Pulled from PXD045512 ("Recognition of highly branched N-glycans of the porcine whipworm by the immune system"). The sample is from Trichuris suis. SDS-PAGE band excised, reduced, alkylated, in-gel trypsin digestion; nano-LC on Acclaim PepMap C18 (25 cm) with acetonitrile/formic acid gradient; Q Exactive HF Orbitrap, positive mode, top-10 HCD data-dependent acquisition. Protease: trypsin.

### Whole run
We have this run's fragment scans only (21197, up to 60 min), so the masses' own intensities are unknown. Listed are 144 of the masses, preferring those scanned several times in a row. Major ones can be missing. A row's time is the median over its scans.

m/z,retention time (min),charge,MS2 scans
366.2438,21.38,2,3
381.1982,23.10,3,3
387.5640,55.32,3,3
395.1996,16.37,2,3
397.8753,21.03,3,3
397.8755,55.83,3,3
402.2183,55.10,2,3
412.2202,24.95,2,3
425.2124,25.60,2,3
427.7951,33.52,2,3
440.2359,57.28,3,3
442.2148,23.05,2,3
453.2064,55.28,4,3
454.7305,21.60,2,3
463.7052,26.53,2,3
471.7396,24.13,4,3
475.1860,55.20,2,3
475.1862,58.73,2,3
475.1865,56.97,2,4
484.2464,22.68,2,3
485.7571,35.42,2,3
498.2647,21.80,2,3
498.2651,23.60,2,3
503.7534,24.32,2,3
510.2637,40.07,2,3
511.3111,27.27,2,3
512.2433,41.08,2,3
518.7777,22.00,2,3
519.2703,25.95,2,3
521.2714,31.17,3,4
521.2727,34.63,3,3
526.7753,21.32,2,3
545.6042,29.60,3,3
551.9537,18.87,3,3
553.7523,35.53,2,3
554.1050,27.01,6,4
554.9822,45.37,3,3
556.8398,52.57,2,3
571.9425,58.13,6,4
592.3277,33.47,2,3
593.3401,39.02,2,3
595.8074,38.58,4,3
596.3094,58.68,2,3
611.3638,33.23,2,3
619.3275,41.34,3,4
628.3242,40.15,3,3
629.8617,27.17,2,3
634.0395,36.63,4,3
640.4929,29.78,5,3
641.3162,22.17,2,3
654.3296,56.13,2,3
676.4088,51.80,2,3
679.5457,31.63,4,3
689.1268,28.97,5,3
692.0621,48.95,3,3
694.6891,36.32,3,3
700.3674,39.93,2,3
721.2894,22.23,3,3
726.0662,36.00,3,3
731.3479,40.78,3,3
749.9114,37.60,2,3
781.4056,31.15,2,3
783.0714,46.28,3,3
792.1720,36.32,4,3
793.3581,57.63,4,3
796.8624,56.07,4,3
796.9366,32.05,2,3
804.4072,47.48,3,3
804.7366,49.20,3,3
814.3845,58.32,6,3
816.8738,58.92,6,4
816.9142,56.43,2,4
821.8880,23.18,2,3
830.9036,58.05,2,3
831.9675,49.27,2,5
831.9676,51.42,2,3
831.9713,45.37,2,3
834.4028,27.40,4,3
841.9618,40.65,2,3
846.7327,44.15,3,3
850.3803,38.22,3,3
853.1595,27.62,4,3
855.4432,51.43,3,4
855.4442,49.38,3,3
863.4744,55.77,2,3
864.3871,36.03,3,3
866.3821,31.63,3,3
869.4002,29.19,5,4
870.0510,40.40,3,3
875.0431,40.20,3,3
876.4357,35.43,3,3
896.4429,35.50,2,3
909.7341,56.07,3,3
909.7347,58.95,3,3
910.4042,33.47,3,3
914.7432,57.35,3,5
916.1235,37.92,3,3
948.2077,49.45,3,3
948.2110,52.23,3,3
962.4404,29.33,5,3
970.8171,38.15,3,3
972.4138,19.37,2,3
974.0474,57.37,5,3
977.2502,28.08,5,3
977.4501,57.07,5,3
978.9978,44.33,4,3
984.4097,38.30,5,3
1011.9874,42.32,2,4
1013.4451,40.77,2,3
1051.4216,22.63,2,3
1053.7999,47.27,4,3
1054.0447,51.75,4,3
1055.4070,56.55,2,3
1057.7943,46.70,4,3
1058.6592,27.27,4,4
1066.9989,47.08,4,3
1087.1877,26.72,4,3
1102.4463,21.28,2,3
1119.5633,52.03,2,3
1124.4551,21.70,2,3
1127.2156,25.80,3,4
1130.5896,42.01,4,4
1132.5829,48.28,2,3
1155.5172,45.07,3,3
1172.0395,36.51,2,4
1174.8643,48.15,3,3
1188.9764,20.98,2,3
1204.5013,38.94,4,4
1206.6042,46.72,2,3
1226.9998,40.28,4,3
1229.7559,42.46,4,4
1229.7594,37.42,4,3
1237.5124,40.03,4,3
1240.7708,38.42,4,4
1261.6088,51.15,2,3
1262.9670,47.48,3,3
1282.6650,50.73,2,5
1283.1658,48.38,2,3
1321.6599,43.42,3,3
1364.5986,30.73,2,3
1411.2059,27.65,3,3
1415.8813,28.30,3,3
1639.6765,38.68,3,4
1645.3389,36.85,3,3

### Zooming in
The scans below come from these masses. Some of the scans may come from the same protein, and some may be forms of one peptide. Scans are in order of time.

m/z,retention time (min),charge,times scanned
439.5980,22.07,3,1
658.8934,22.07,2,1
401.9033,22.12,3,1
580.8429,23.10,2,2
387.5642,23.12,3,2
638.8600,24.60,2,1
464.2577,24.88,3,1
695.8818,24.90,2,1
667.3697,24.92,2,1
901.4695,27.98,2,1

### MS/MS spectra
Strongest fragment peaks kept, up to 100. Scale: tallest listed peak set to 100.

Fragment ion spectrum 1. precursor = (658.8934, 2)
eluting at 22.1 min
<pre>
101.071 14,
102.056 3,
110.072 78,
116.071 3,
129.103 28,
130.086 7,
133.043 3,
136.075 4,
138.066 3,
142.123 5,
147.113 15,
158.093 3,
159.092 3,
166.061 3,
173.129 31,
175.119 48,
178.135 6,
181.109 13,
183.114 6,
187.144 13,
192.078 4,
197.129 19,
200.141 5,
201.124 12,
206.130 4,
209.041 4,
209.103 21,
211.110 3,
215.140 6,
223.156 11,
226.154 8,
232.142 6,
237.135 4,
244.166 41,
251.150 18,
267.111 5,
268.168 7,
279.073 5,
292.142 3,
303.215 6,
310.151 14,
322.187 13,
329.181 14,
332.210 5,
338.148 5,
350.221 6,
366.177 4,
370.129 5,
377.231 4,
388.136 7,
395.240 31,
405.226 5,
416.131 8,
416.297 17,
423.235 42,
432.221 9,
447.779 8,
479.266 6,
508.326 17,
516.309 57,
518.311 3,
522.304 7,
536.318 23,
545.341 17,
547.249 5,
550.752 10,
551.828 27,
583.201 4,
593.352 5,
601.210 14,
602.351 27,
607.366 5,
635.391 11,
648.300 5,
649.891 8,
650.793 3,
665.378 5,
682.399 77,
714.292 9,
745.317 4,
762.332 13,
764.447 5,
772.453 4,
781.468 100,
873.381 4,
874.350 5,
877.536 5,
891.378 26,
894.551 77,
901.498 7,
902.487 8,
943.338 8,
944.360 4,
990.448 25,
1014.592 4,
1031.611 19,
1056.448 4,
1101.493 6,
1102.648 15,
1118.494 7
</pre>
Explained peaks: 102.056 [Imm-E], 110.072 [Imm-H], 158.093 [y1-NH3], 175.119 [y1], 181.109 [internal-AH-CO], 187.144 [a2], 197.129 [b2-H2O], 209.103 [internal-AH], 215.140 [b2], 223.156 [internal-HL-CO], 237.135 [internal-VH], 251.150 [internal-HL], 267.111 [internal-HE], 268.168 [b3-H2O], 292.142 [internal-TAH-H2O], 303.215 [y2], 310.151 [internal-TAH], 322.187 [internal-AHL], 350.221 [internal-HLV], 366.177 [internal-VHE], 395.240 [a4], 405.226 [b4-H2O], 416.297 [y3], 423.235 [b4], 447.779 [y7^2], 508.326 [a5], 516.309 [y8^2], 518.311 [b5-H2O], 536.318 [b5], 545.341 [y4], 551.828 [y9^2], 593.352 [y10-H2O^2], 602.351 [y10^2], 635.391 [b6], 649.891 [prec-H2O^2], 665.378 [y5-NH3], 682.399 [y5], 764.447 [y6-NH3], 772.453 [b7], 781.468 [y6], 894.551 [y7], 1031.611 [y8], 1102.648 [y9]
Plausible peptides:
  ITAHLVHELKR - very strong, 99%
Likely interfering peptide: SIQVENTDAEGR, 2+, precursor 659.81. Ions: 201.124 [b2], 232.142 [y2], 329.181 [b3], 432.221 [y4], 547.249 [y5], 891.378 [y8], 990.448 [y9]

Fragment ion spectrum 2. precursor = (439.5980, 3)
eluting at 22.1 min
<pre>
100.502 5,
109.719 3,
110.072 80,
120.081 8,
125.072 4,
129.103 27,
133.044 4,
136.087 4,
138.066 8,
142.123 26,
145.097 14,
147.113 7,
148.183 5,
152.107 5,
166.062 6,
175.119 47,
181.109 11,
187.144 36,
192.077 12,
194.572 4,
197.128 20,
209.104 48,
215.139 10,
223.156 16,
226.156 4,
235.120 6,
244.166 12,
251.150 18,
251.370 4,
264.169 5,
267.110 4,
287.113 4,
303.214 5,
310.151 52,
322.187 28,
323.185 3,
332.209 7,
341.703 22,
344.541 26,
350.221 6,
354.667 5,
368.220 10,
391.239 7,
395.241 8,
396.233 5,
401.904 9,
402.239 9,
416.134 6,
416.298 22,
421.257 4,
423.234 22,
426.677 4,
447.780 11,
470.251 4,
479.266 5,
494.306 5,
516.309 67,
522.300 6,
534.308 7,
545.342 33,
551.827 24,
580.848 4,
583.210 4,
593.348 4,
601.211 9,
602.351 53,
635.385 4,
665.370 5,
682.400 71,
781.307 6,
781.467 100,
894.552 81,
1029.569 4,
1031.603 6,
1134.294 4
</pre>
The same neutral mass as scan 1, at another charge and at about the same time. Shared peaks include scan 1's y5, y6, y7, y7^2, y8, y8^2, y9^2 and y10^2.
Explained peaks: 110.072 [Imm-H], 175.119 [y1], 181.109 [internal-AH-CO], 187.144 [a2], 197.128 [b2-H2O], 209.104 [internal-AH], 215.139 [b2], 223.156 [internal-HL-CO], 251.150 [internal-HL], 264.169 [y4-H2O^2], 267.110 [internal-HE], 303.214 [y2], 310.151 [internal-TAH], 322.187 [internal-AHL], 341.703 [y5^2], 344.541 [y8^3], 350.221 [internal-HLV], 368.220 [y9^3], 391.239 [y6^2], 395.241 [a4], 401.904 [y10^3], 402.239 [y10^3 13C], 416.298 [y3], 421.257 [internal-AHLV], 423.234 [b4], 447.780 [y7^2], 516.309 [y8^2], 545.342 [y4], 551.827 [y9^2], 593.348 [y10-H2O^2], 602.351 [y10^2], 635.385 [b6], 665.370 [y5-NH3], 682.400 [y5], 781.467 [y6], 894.552 [y7], 1031.603 [y8]
Plausible peptides:
  ITAHLVHELKR - very strong, 99%

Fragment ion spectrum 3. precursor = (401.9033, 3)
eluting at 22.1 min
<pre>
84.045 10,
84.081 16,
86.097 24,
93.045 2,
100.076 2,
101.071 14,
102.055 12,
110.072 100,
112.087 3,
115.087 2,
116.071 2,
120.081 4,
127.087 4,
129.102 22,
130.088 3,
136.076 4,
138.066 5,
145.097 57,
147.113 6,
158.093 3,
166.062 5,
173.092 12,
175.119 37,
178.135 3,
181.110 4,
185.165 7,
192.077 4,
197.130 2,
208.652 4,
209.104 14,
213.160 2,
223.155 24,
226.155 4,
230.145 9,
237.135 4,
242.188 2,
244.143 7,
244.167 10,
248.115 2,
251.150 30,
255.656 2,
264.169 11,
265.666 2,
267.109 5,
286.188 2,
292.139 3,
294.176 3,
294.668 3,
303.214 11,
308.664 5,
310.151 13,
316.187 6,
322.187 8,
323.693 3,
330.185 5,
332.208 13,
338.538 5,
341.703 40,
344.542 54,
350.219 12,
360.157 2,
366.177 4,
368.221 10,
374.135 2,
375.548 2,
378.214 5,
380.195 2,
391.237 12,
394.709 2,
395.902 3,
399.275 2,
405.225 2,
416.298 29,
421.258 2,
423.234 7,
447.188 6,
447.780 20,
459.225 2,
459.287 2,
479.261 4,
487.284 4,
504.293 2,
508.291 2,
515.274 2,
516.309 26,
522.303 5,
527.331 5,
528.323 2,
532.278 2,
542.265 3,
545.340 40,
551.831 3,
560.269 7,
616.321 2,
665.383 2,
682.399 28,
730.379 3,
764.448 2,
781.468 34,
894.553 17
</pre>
Compared with scan 2, this peptide measures about 113.08 Da lighter. Recurring here: scan 2's y6, y6^2, y7, y7^2, y8^2, y8^3, y9^2 and y9^3. Moved by the same mass: scan 2's b4 to 310.151 (b3 here), b6 to 522.303 (b5 here).
Explained peaks: 84.045 [Imm-E-H2O], 84.081 [Imm-K-NH3], 86.097 [Imm-L/I], 102.055 [Imm-E], 110.072 [Imm-H], 112.087 [Imm-R-NH3], 145.097 [a2], 158.093 [y1-NH3], 173.092 [b2], 175.119 [y1], 181.110 [internal-AH-CO], 185.165 [internal-LV-CO], 208.652 [y3^2], 209.104 [internal-AH], 213.160 [internal-LV], 223.155 [internal-HL-CO], 237.135 [internal-VH], 242.188 [internal-LK], 251.150 [internal-HL], 264.169 [y4-H2O^2], 267.109 [internal-HE], 286.188 [y2-NH3], 292.139 [b3-H2O], 303.214 [y2], 310.151 [b3], 322.187 [internal-AHL], 330.185 [b6^2], 341.703 [y5^2], 344.542 [y8^3], 350.219 [internal-HLV], 366.177 [internal-VHE], 368.221 [y9^3], 380.195 [internal-HEL], 391.237 [y6^2], 394.709 [b7^2], 395.902 [prec-H2O^3], 399.275 [y3-NH3], 405.225 [b4-H2O], 416.298 [y3], 421.258 [internal-AHLV], 423.234 [b4], 447.780 [y7^2], 479.261 [internal-LVHE], 504.293 [b5-H2O], 508.291 [internal-HELK], 516.309 [y8^2], 522.303 [b5], 527.331 [y4-H2O], 545.340 [y4], 551.831 [y9^2], 682.399 [y5], 764.448 [y6-NH3], 781.468 [y6], 894.553 [y7]
Plausible peptides:
  TAHLVHELKR - very strong, 99%

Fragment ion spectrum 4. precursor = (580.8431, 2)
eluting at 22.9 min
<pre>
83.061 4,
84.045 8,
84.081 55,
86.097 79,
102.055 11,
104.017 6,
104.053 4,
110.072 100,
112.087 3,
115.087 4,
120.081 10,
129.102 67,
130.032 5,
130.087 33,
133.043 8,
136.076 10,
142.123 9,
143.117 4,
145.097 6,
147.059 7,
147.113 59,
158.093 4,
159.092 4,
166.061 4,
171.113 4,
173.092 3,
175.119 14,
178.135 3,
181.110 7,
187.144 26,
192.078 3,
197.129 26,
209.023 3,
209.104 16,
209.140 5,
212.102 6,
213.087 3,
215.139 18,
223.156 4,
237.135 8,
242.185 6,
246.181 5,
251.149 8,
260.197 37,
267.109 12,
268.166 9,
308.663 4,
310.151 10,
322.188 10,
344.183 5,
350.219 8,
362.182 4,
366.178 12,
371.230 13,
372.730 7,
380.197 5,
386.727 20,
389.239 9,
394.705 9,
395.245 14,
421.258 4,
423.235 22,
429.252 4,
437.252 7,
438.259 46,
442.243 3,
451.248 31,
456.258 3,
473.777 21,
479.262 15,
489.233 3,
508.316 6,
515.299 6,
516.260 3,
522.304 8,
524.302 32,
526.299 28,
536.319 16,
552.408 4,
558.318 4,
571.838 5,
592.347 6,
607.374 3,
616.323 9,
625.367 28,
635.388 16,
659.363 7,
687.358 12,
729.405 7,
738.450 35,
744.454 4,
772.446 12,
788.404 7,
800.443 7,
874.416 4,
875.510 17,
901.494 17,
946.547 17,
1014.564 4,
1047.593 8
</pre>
Against scan 2, this peptide measures about 156.10 Da lighter. Recurring here: scan 2's b2, b4 and b6. Shifted by that mass: that scan's y2 to 147.113 (y1 here), y3 to 260.197 (y2 here), y4 to 389.239 (y3 here), y5 to 526.299 (y4 here), y6 to 625.367 (y5 here).
Explained peaks: 84.045 [Imm-E-H2O], 84.081 [Imm-K-NH3], 86.097 [Imm-L/I], 102.055 [Imm-E], 110.072 [Imm-H], 129.102 [y1-H2O], 130.087 [y1-NH3], 145.097 [internal-TA-CO], 147.113 [y1], 173.092 [internal-TA], 181.110 [internal-AH-CO], 187.144 [a2], 197.129 [b2-H2O], 209.104 [internal-AH], 209.140 [internal-VH-CO], 215.139 [b2], 223.156 [internal-HL-CO], 237.135 [internal-VH], 242.185 [y2-H2O], 251.149 [internal-HL], 260.197 [y2], 267.109 [internal-HE], 268.166 [b3-H2O], 310.151 [internal-TAH], 322.188 [internal-AHL], 350.219 [internal-HLV], 366.178 [internal-VHE], 371.230 [y3-H2O], 386.727 [b7^2], 389.239 [y3], 421.258 [internal-AHLV], 423.235 [b4], 429.252 [y7-H2O^2], 438.259 [y7^2], 442.243 [b8-H2O^2], 451.248 [b8^2], 473.777 [y8^2], 479.262 [internal-LVHE], 515.299 [y9-H2O^2], 524.302 [y9^2], 526.299 [y4], 536.319 [b5], 571.838 [prec-H2O^2], 625.367 [y5], 635.388 [b6], 738.450 [y6], 744.454 [a7], 772.446 [b7], 875.510 [y7], 901.494 [b8], 946.547 [y8], 1014.564 [b9], 1047.593 [y9]
Plausible peptides:
  ITAHLVHELK - very strong, 99%

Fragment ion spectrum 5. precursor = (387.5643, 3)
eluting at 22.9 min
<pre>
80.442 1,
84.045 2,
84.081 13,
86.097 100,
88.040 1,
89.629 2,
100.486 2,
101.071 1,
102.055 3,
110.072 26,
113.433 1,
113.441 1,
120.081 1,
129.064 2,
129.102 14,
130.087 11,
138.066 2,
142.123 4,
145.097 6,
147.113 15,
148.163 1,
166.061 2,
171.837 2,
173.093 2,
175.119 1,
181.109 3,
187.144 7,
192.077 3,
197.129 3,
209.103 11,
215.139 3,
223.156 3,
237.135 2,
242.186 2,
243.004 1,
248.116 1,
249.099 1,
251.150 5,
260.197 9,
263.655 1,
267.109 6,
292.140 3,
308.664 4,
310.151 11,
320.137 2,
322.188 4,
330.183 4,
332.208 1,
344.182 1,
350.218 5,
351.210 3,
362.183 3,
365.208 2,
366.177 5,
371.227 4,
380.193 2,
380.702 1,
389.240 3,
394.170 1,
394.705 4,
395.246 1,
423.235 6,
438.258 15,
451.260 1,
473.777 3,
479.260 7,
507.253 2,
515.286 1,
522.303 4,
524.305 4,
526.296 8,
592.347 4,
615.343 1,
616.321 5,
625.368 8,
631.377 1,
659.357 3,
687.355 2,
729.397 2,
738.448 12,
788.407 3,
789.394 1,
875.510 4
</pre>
The same neutral mass as scan 4, at another charge and at about the same time. Recurring here: that scan's y3, y4, y5, y6, y7, y7^2, y8^2 and y9^2.
Explained peaks: 84.045 [Imm-E-H2O], 84.081 [Imm-K-NH3], 86.097 [Imm-L/I], 102.055 [Imm-E], 110.072 [Imm-H], 129.102 [y1-H2O], 130.087 [y1-NH3], 145.097 [internal-TA-CO], 147.113 [y1], 173.093 [internal-TA], 181.109 [internal-AH-CO], 187.144 [a2], 197.129 [b2-H2O], 209.103 [internal-AH], 215.139 [b2], 223.156 [internal-HL-CO], 237.135 [internal-VH], 242.186 [y2-H2O], 249.099 [internal-HE-H2O], 251.150 [internal-HL], 260.197 [y2], 263.655 [y4^2], 267.109 [internal-HE], 292.140 [internal-TAH-H2O], 310.151 [internal-TAH], 322.188 [internal-AHL], 350.218 [internal-HLV], 362.183 [internal-HEL-H2O], 366.177 [internal-VHE], 371.227 [y3-H2O], 380.193 [internal-HEL], 389.240 [y3], 423.235 [b4], 438.258 [y7^2], 473.777 [y8^2], 479.260 [internal-LVHE], 524.305 [y9^2], 526.296 [y4], 625.368 [y5], 738.448 [y6], 875.510 [y7]
Plausible peptides:
  ITAHLVHELK - very strong, 99%

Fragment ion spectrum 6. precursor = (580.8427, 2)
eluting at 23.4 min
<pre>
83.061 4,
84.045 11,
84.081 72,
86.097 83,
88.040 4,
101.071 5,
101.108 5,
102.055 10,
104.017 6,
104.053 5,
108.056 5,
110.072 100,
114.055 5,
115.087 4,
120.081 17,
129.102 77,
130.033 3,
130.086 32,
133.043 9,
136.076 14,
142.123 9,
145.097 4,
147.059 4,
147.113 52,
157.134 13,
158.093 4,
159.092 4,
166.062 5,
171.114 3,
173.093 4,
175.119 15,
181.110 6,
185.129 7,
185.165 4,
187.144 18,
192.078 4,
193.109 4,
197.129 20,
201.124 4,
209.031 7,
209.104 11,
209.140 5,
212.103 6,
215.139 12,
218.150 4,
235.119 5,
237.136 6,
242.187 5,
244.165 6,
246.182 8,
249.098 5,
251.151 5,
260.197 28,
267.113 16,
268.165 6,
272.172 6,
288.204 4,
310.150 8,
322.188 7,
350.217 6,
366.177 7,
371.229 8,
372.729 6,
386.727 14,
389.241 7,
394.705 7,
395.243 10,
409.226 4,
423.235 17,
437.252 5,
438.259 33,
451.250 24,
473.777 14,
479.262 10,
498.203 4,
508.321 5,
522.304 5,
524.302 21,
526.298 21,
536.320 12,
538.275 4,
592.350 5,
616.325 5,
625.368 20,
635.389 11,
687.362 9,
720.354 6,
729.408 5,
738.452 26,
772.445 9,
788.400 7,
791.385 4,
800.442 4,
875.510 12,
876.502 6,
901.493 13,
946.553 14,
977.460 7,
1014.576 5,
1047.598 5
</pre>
The same neutral mass as scan 5, in a different charge state and at about the same time. The peaks in common include scan 5's y3, y4, y5, y6, y7, y7^2, y8^2 and y9^2.
Explained peaks: 84.045 [Imm-E-H2O], 84.081 [Imm-K-NH3], 86.097 [Imm-L/I], 101.108 [Imm-K], 102.055 [Imm-E], 110.072 [Imm-H], 129.102 [y1-H2O], 130.086 [y1-NH3], 145.097 [internal-TA-CO], 147.113 [y1], 173.093 [internal-TA], 181.110 [internal-AH-CO], 187.144 [a2], 197.129 [b2-H2O], 209.104 [internal-AH], 209.140 [internal-VH-CO], 215.139 [b2], 237.136 [internal-VH], 242.187 [y2-H2O], 251.151 [internal-HL], 260.197 [y2], 268.165 [b3-H2O], 310.150 [internal-TAH], 322.188 [internal-AHL], 350.217 [internal-HLV], 366.177 [internal-VHE], 371.229 [y3-H2O], 386.727 [b7^2], 389.241 [y3], 395.243 [a4], 423.235 [b4], 438.259 [y7^2], 451.250 [b8^2], 473.777 [y8^2], 479.262 [internal-LVHE], 508.321 [a5], 524.302 [y9^2], 526.298 [y4], 536.320 [b5], 625.368 [y5], 635.389 [b6], 738.452 [y6], 772.445 [b7], 875.510 [y7], 901.493 [b8], 946.553 [y8], 1014.576 [b9], 1047.598 [y9]
Plausible peptides:
  ITAHLVHELK - very strong, 99%

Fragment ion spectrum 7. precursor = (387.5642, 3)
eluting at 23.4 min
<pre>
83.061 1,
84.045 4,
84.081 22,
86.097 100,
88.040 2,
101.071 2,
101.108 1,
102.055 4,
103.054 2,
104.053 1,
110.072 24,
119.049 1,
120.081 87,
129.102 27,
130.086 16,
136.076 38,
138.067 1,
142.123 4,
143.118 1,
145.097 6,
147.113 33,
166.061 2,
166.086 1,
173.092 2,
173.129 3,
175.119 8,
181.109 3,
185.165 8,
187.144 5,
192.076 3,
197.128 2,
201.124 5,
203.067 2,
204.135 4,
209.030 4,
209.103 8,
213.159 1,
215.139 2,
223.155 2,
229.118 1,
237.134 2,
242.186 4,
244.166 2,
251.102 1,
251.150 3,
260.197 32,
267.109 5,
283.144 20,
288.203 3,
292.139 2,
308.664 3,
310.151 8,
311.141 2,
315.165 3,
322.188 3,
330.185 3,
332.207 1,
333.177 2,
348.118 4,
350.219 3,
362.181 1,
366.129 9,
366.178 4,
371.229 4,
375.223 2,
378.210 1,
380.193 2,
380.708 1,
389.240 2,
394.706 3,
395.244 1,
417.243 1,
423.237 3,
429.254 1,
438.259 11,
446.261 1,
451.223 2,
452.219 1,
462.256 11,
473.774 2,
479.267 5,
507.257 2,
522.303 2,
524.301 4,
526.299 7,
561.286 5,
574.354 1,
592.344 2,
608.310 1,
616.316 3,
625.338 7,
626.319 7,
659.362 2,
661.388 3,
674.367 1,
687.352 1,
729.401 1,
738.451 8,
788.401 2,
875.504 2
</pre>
The same neutral mass as scan 6, at another charge and at about the same time. Recurring here: scan 6's y2, y3, y4, y6, y7, y7^2, y8^2 and y9^2.
Explained peaks: 84.045 [Imm-E-H2O], 84.081 [Imm-K-NH3], 86.097 [Imm-L/I], 101.108 [Imm-K], 102.055 [Imm-E], 110.072 [Imm-H], 129.102 [y1-H2O], 130.086 [y1-NH3], 147.113 [y1], 187.144 [a2], 197.128 [b2-H2O], 215.139 [b2], 242.186 [y2-H2O], 260.197 [y2], 292.139 [internal-TAH-H2O], 310.151 [internal-TAH], 322.188 [internal-AHL], 350.219 [internal-HLV], 362.181 [internal-HEL-H2O], 366.178 [internal-VHE], 371.229 [y3-H2O], 380.193 [internal-HEL], 389.240 [y3], 395.244 [a4], 423.237 [b4], 429.254 [y7-H2O^2], 438.259 [y7^2], 473.774 [y8^2], 524.301 [y9^2], 526.299 [y4], 738.451 [y6], 875.504 [y7]
Plausible peptides:
  ITAHLVHELK - very strong, 99%

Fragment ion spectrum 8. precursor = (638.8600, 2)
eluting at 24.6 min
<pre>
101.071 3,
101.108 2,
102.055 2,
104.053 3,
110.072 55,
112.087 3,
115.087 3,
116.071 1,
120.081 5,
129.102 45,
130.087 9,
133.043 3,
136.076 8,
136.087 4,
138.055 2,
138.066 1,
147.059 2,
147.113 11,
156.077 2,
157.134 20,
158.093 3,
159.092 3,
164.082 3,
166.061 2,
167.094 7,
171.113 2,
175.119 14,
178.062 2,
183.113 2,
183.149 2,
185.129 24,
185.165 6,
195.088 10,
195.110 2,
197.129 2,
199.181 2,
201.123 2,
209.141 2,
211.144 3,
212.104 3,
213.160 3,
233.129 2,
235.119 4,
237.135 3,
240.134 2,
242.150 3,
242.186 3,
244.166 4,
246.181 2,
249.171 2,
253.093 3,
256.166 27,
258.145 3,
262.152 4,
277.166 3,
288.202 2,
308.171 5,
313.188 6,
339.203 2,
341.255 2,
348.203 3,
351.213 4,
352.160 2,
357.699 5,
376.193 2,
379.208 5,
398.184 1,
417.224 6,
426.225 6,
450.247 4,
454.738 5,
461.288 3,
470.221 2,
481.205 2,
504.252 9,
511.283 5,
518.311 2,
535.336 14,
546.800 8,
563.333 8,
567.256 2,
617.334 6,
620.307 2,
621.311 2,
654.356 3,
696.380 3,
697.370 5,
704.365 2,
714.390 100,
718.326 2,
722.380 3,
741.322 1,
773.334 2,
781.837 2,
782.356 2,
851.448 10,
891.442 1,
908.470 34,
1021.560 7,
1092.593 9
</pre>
Explained peaks: 110.072 [Imm-H], 112.087 [Imm-R-NH3], 157.134 [a2], 158.093 [y1-NH3], 167.094 [internal-GH-CO], 171.113 [internal-IG], 175.119 [y1], 183.149 [internal-PL-CO], 185.129 [b2], 195.088 [internal-GH], 211.144 [internal-PL], 235.119 [internal-HP], 242.150 [internal-AIG], 256.166 [b3], 308.171 [internal-IGH], 339.203 [internal-PLGA], 348.203 [internal-HPL], 357.699 [y8^2], 376.193 [y4], 379.208 [internal-AIGH], 417.224 [y9-H2O^2], 426.225 [y9^2], 454.738 [y10^2], 504.252 [y6], 511.283 [y11^2], 535.336 [a6], 546.800 [y12^2], 563.333 [b6], 617.334 [y7], 696.380 [y8-H2O], 697.370 [y8-NH3], 714.390 [y8], 851.448 [y9], 891.442 [y10-NH3], 908.470 [y10], 1021.560 [y11], 1092.593 [y12]
Plausible peptides:
  AIAIGHPLGASGGR - very strong, 99%

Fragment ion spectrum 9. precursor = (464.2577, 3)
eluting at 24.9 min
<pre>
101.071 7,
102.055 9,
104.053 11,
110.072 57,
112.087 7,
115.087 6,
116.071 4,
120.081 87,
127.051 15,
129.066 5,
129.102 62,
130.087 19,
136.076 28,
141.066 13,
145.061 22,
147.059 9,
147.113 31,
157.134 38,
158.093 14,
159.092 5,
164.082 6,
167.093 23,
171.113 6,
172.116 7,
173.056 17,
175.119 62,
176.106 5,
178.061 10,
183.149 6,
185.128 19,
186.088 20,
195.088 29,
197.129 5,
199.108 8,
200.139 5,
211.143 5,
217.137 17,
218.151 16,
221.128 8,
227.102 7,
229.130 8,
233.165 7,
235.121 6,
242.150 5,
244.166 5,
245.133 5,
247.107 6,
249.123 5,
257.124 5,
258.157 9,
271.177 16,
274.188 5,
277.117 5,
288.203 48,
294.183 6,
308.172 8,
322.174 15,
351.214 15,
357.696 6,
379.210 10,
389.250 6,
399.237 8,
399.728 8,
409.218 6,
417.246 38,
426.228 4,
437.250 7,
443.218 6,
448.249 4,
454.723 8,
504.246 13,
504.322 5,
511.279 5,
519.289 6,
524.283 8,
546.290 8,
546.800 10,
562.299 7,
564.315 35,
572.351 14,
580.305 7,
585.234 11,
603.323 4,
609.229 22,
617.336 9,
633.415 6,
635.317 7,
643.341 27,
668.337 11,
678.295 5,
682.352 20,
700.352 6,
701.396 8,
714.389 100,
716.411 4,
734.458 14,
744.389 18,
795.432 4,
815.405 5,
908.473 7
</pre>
Against scan 8, the neutral mass is about 114.05 Da heavier. The peaks in common include scan 8's y6, y7, y8, y8^2, y9^2, y10, y11^2 and y12^2.
Explained peaks: 110.072 [Imm-H], 112.087 [Imm-R-NH3], 158.093 [a3], 175.119 [y1], 186.088 [b3], 242.150 [internal-GAI], 308.172 [internal-IGH], 357.696 [y8^2], 379.210 [internal-AIGH], 426.228 [y9^2], 504.246 [y6], 511.279 [y11^2], 546.800 [y12^2], 580.305 [b14^2], 617.336 [y7], 714.389 [y8], 908.473 [y10]
Plausible peptides:
  GGAIAIGHPLGASGGR - very strong, 99%

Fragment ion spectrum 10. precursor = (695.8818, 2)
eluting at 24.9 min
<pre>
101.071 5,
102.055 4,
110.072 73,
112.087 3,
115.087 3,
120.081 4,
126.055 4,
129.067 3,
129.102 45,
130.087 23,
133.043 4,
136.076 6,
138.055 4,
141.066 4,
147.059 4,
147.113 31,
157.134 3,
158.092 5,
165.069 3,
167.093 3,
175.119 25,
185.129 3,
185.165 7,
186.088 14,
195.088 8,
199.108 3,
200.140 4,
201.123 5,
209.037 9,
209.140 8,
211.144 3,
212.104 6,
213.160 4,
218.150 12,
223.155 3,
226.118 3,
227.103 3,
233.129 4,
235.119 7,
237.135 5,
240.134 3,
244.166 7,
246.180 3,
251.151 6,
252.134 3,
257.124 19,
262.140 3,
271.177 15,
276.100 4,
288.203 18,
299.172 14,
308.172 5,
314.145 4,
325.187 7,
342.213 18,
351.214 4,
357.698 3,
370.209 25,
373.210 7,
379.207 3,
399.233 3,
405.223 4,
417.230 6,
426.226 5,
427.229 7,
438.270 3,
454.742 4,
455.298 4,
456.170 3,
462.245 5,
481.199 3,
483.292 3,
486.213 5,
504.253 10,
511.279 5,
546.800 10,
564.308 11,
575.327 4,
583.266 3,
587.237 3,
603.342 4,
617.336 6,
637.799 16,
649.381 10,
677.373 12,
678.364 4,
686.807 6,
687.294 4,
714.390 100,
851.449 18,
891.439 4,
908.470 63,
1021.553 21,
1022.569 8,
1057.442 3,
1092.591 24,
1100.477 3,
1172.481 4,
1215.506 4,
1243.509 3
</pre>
The same neutral mass as scan 9, in a different charge state and at about the same time. Shared peaks include scan 9's y6, y7, y8, y8^2, y9^2, y10, y11^2 and y12^2.
Explained peaks: 101.071 [internal-GA-CO], 110.072 [Imm-H], 112.087 [Imm-R-NH3], 129.067 [internal-GA], 157.134 [internal-AI-CO], 158.092 [a3], 167.093 [internal-GH-CO], 175.119 [y1], 185.129 [internal-AI], 186.088 [b3], 195.088 [internal-GH], 211.144 [internal-PL], 235.119 [internal-HP], 271.177 [a4], 299.172 [b4], 308.172 [internal-IGH], 342.213 [a5], 357.698 [y8^2], 370.209 [b5], 379.207 [internal-AIGH], 405.223 [internal-IGHP], 426.226 [y9^2], 454.742 [y10^2], 455.298 [a6], 483.292 [b6], 504.253 [y6], 511.279 [y11^2], 546.800 [y12^2], 603.342 [y13^2], 617.336 [y7], 649.381 [a8], 677.373 [b8], 714.390 [y8], 851.449 [y9], 891.439 [y10-NH3], 908.470 [y10], 1021.553 [y11], 1092.591 [y12]
Plausible peptides:
  GGAIAIGHPLGASGGR - very strong, 99%

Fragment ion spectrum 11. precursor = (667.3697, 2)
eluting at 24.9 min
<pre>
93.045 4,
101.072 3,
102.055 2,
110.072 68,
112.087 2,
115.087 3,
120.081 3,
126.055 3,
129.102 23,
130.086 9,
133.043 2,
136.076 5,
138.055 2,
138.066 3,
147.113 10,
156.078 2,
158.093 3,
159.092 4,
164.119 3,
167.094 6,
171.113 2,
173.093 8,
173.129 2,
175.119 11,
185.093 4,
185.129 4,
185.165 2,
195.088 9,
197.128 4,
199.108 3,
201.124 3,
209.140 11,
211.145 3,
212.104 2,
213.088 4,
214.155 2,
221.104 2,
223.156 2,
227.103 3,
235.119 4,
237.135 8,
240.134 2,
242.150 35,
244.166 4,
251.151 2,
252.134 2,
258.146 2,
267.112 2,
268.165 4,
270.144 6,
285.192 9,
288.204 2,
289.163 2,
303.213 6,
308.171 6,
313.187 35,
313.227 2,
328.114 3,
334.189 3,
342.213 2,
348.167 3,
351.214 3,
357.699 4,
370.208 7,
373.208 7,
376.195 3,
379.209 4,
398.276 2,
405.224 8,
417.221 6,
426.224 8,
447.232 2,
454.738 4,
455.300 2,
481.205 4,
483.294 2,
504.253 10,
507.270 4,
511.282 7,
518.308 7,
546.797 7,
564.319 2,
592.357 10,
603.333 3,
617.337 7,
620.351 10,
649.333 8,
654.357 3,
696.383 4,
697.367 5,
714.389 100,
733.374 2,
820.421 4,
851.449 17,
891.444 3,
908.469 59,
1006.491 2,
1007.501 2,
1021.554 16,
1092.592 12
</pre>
Relative to scan 8, the neutral mass is about 57.02 Da heavier. The peaks in common include scan 8's y9, y9^2, y10, y10^2, y11, y11^2, y12 and y12^2. Moved by the same mass: that scan's b2 to 242.150 (b3 here), b3 to 313.187 (b4 here), b6 to 620.351 (b7 here).
Explained peaks: 101.072 [a2], 110.072 [Imm-H], 112.087 [Imm-R-NH3], 158.093 [y1-NH3], 167.094 [internal-GH-CO], 171.113 [internal-IG], 175.119 [y1], 185.129 [internal-AI], 195.088 [internal-GH], 211.145 [internal-PL], 214.155 [a3], 235.119 [internal-HP], 242.150 [b3], 268.165 [internal-PLG], 285.192 [a4], 289.163 [y3], 308.171 [internal-IGH], 313.187 [b4], 357.699 [y8^2], 376.195 [y4], 379.209 [internal-AIGH], 405.224 [internal-IGHP], 417.221 [y9-H2O^2], 426.224 [y9^2], 447.232 [y5], 454.738 [y10^2], 455.300 [a6], 483.294 [b6], 504.253 [y6], 511.282 [y11^2], 546.797 [y12^2], 592.357 [a7], 617.337 [y7], 620.351 [b7], 696.383 [y8-H2O], 697.367 [y8-NH3], 714.389 [y8], 851.449 [y9], 891.444 [y10-NH3], 908.469 [y10], 1021.554 [y11], 1092.592 [y12]
Plausible peptides:
  GAIAIGHPLGASGGR - very strong, 99%

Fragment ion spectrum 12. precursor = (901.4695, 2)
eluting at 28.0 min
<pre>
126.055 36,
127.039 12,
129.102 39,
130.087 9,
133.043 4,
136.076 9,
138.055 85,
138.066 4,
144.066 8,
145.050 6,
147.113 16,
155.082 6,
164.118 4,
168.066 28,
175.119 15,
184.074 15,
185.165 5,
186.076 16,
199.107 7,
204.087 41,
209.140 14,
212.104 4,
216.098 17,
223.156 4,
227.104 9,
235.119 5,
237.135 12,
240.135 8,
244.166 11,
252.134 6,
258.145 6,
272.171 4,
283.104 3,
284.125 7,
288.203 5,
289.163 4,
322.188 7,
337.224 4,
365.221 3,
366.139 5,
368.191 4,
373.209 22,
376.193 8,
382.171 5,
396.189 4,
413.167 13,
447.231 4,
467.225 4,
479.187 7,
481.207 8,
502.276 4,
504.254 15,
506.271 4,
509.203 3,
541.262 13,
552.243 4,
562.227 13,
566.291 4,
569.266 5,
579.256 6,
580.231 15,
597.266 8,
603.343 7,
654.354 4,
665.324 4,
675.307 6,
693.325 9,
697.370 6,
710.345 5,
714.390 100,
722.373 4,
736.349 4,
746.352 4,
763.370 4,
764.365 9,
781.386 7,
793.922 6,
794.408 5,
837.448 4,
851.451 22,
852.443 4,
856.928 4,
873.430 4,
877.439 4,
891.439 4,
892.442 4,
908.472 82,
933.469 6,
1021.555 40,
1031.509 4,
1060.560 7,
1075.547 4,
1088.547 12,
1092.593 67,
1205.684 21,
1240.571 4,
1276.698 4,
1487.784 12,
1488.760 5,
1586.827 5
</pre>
Relative to scan 9, the neutral mass is about 411.17 Da heavier. Recurring here: that scan's y1, y6, y8 and y10. Moved by the same mass: that scan's b3 to 597.266 (b7 here).
Explained peaks: 175.119 [y1], 216.098 [b2], 235.119 [internal-HP], 283.104 [internal-N(-17.03)GGA], 289.163 [y3], 376.193 [y4], 447.231 [y5], 502.276 [y11-H2O^2], 504.254 [y6], 509.203 [b6-NH3], 569.266 [a7], 579.256 [b7-H2O], 580.231 [b7-NH3], 597.266 [b7], 603.343 [y13^2], 693.325 [b8-NH3], 697.370 [y8-NH3], 710.345 [b8], 714.390 [y8], 763.370 [b9-H2O], 764.365 [b9-NH3], 781.386 [b9], 793.922 [y18^2], 851.451 [y9], 877.439 [b10-NH3], 891.439 [y10-NH3], 892.442 [y10-NH3 13C], 908.472 [y10], 933.469 [b11-H2O], 1021.555 [y11], 1060.560 [a12], 1088.547 [b12], 1092.593 [y12], 1205.684 [y13], 1487.784 [y17], 1586.827 [y18]
Plausible peptides:
  TNVN(-17.03)GGAIAIGHPLGASGGR - moderate, 70%
  something unlisted - very weak, 30%

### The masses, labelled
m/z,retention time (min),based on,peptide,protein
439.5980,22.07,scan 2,ITAHLVHELKR,Acetyl-CoA C-acetyltransferase (A0A085NEL3)
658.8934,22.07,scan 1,ITAHLVHELKR,Acetyl-CoA C-acetyltransferase (A0A085NEL3)
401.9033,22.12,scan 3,TAHLVHELKR,Acetyl-CoA C-acetyltransferase (A0A085NEL3)
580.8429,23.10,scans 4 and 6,ITAHLVHELK,Acetyl-CoA C-acetyltransferase (A0A085NEL3)
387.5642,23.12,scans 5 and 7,ITAHLVHELK,Acetyl-CoA C-acetyltransferase (A0A085NEL3)
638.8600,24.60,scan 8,AIAIGHPLGASGGR,Acetyl-CoA C-acetyltransferase (A0A085NEL3)
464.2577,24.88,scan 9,GGAIAIGHPLGASGGR,Acetyl-CoA C-acetyltransferase (A0A085NEL3)
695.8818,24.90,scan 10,GGAIAIGHPLGASGGR,Acetyl-CoA C-acetyltransferase (A0A085NEL3)
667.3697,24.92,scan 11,GAIAIGHPLGASGGR,Acetyl-CoA C-acetyltransferase (A0A085NEL3)
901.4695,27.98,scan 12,TNVN(-17.03)GGAIAIGHPLGASGGR (uncertain),"Acetyl-CoA C-acetyltransferase (A0A085NEL3), if the peptide is right"

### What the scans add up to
- Scans 1, 2, 3, 4, 5, 6, 7, 8, 9, 10 and 11: 6 peptides of Acetyl-CoA C-acetyltransferase (M513_10372, A0A085NEL3). These scans cover residues 344-370 of its 397 residues. Scan 12 may belong here too.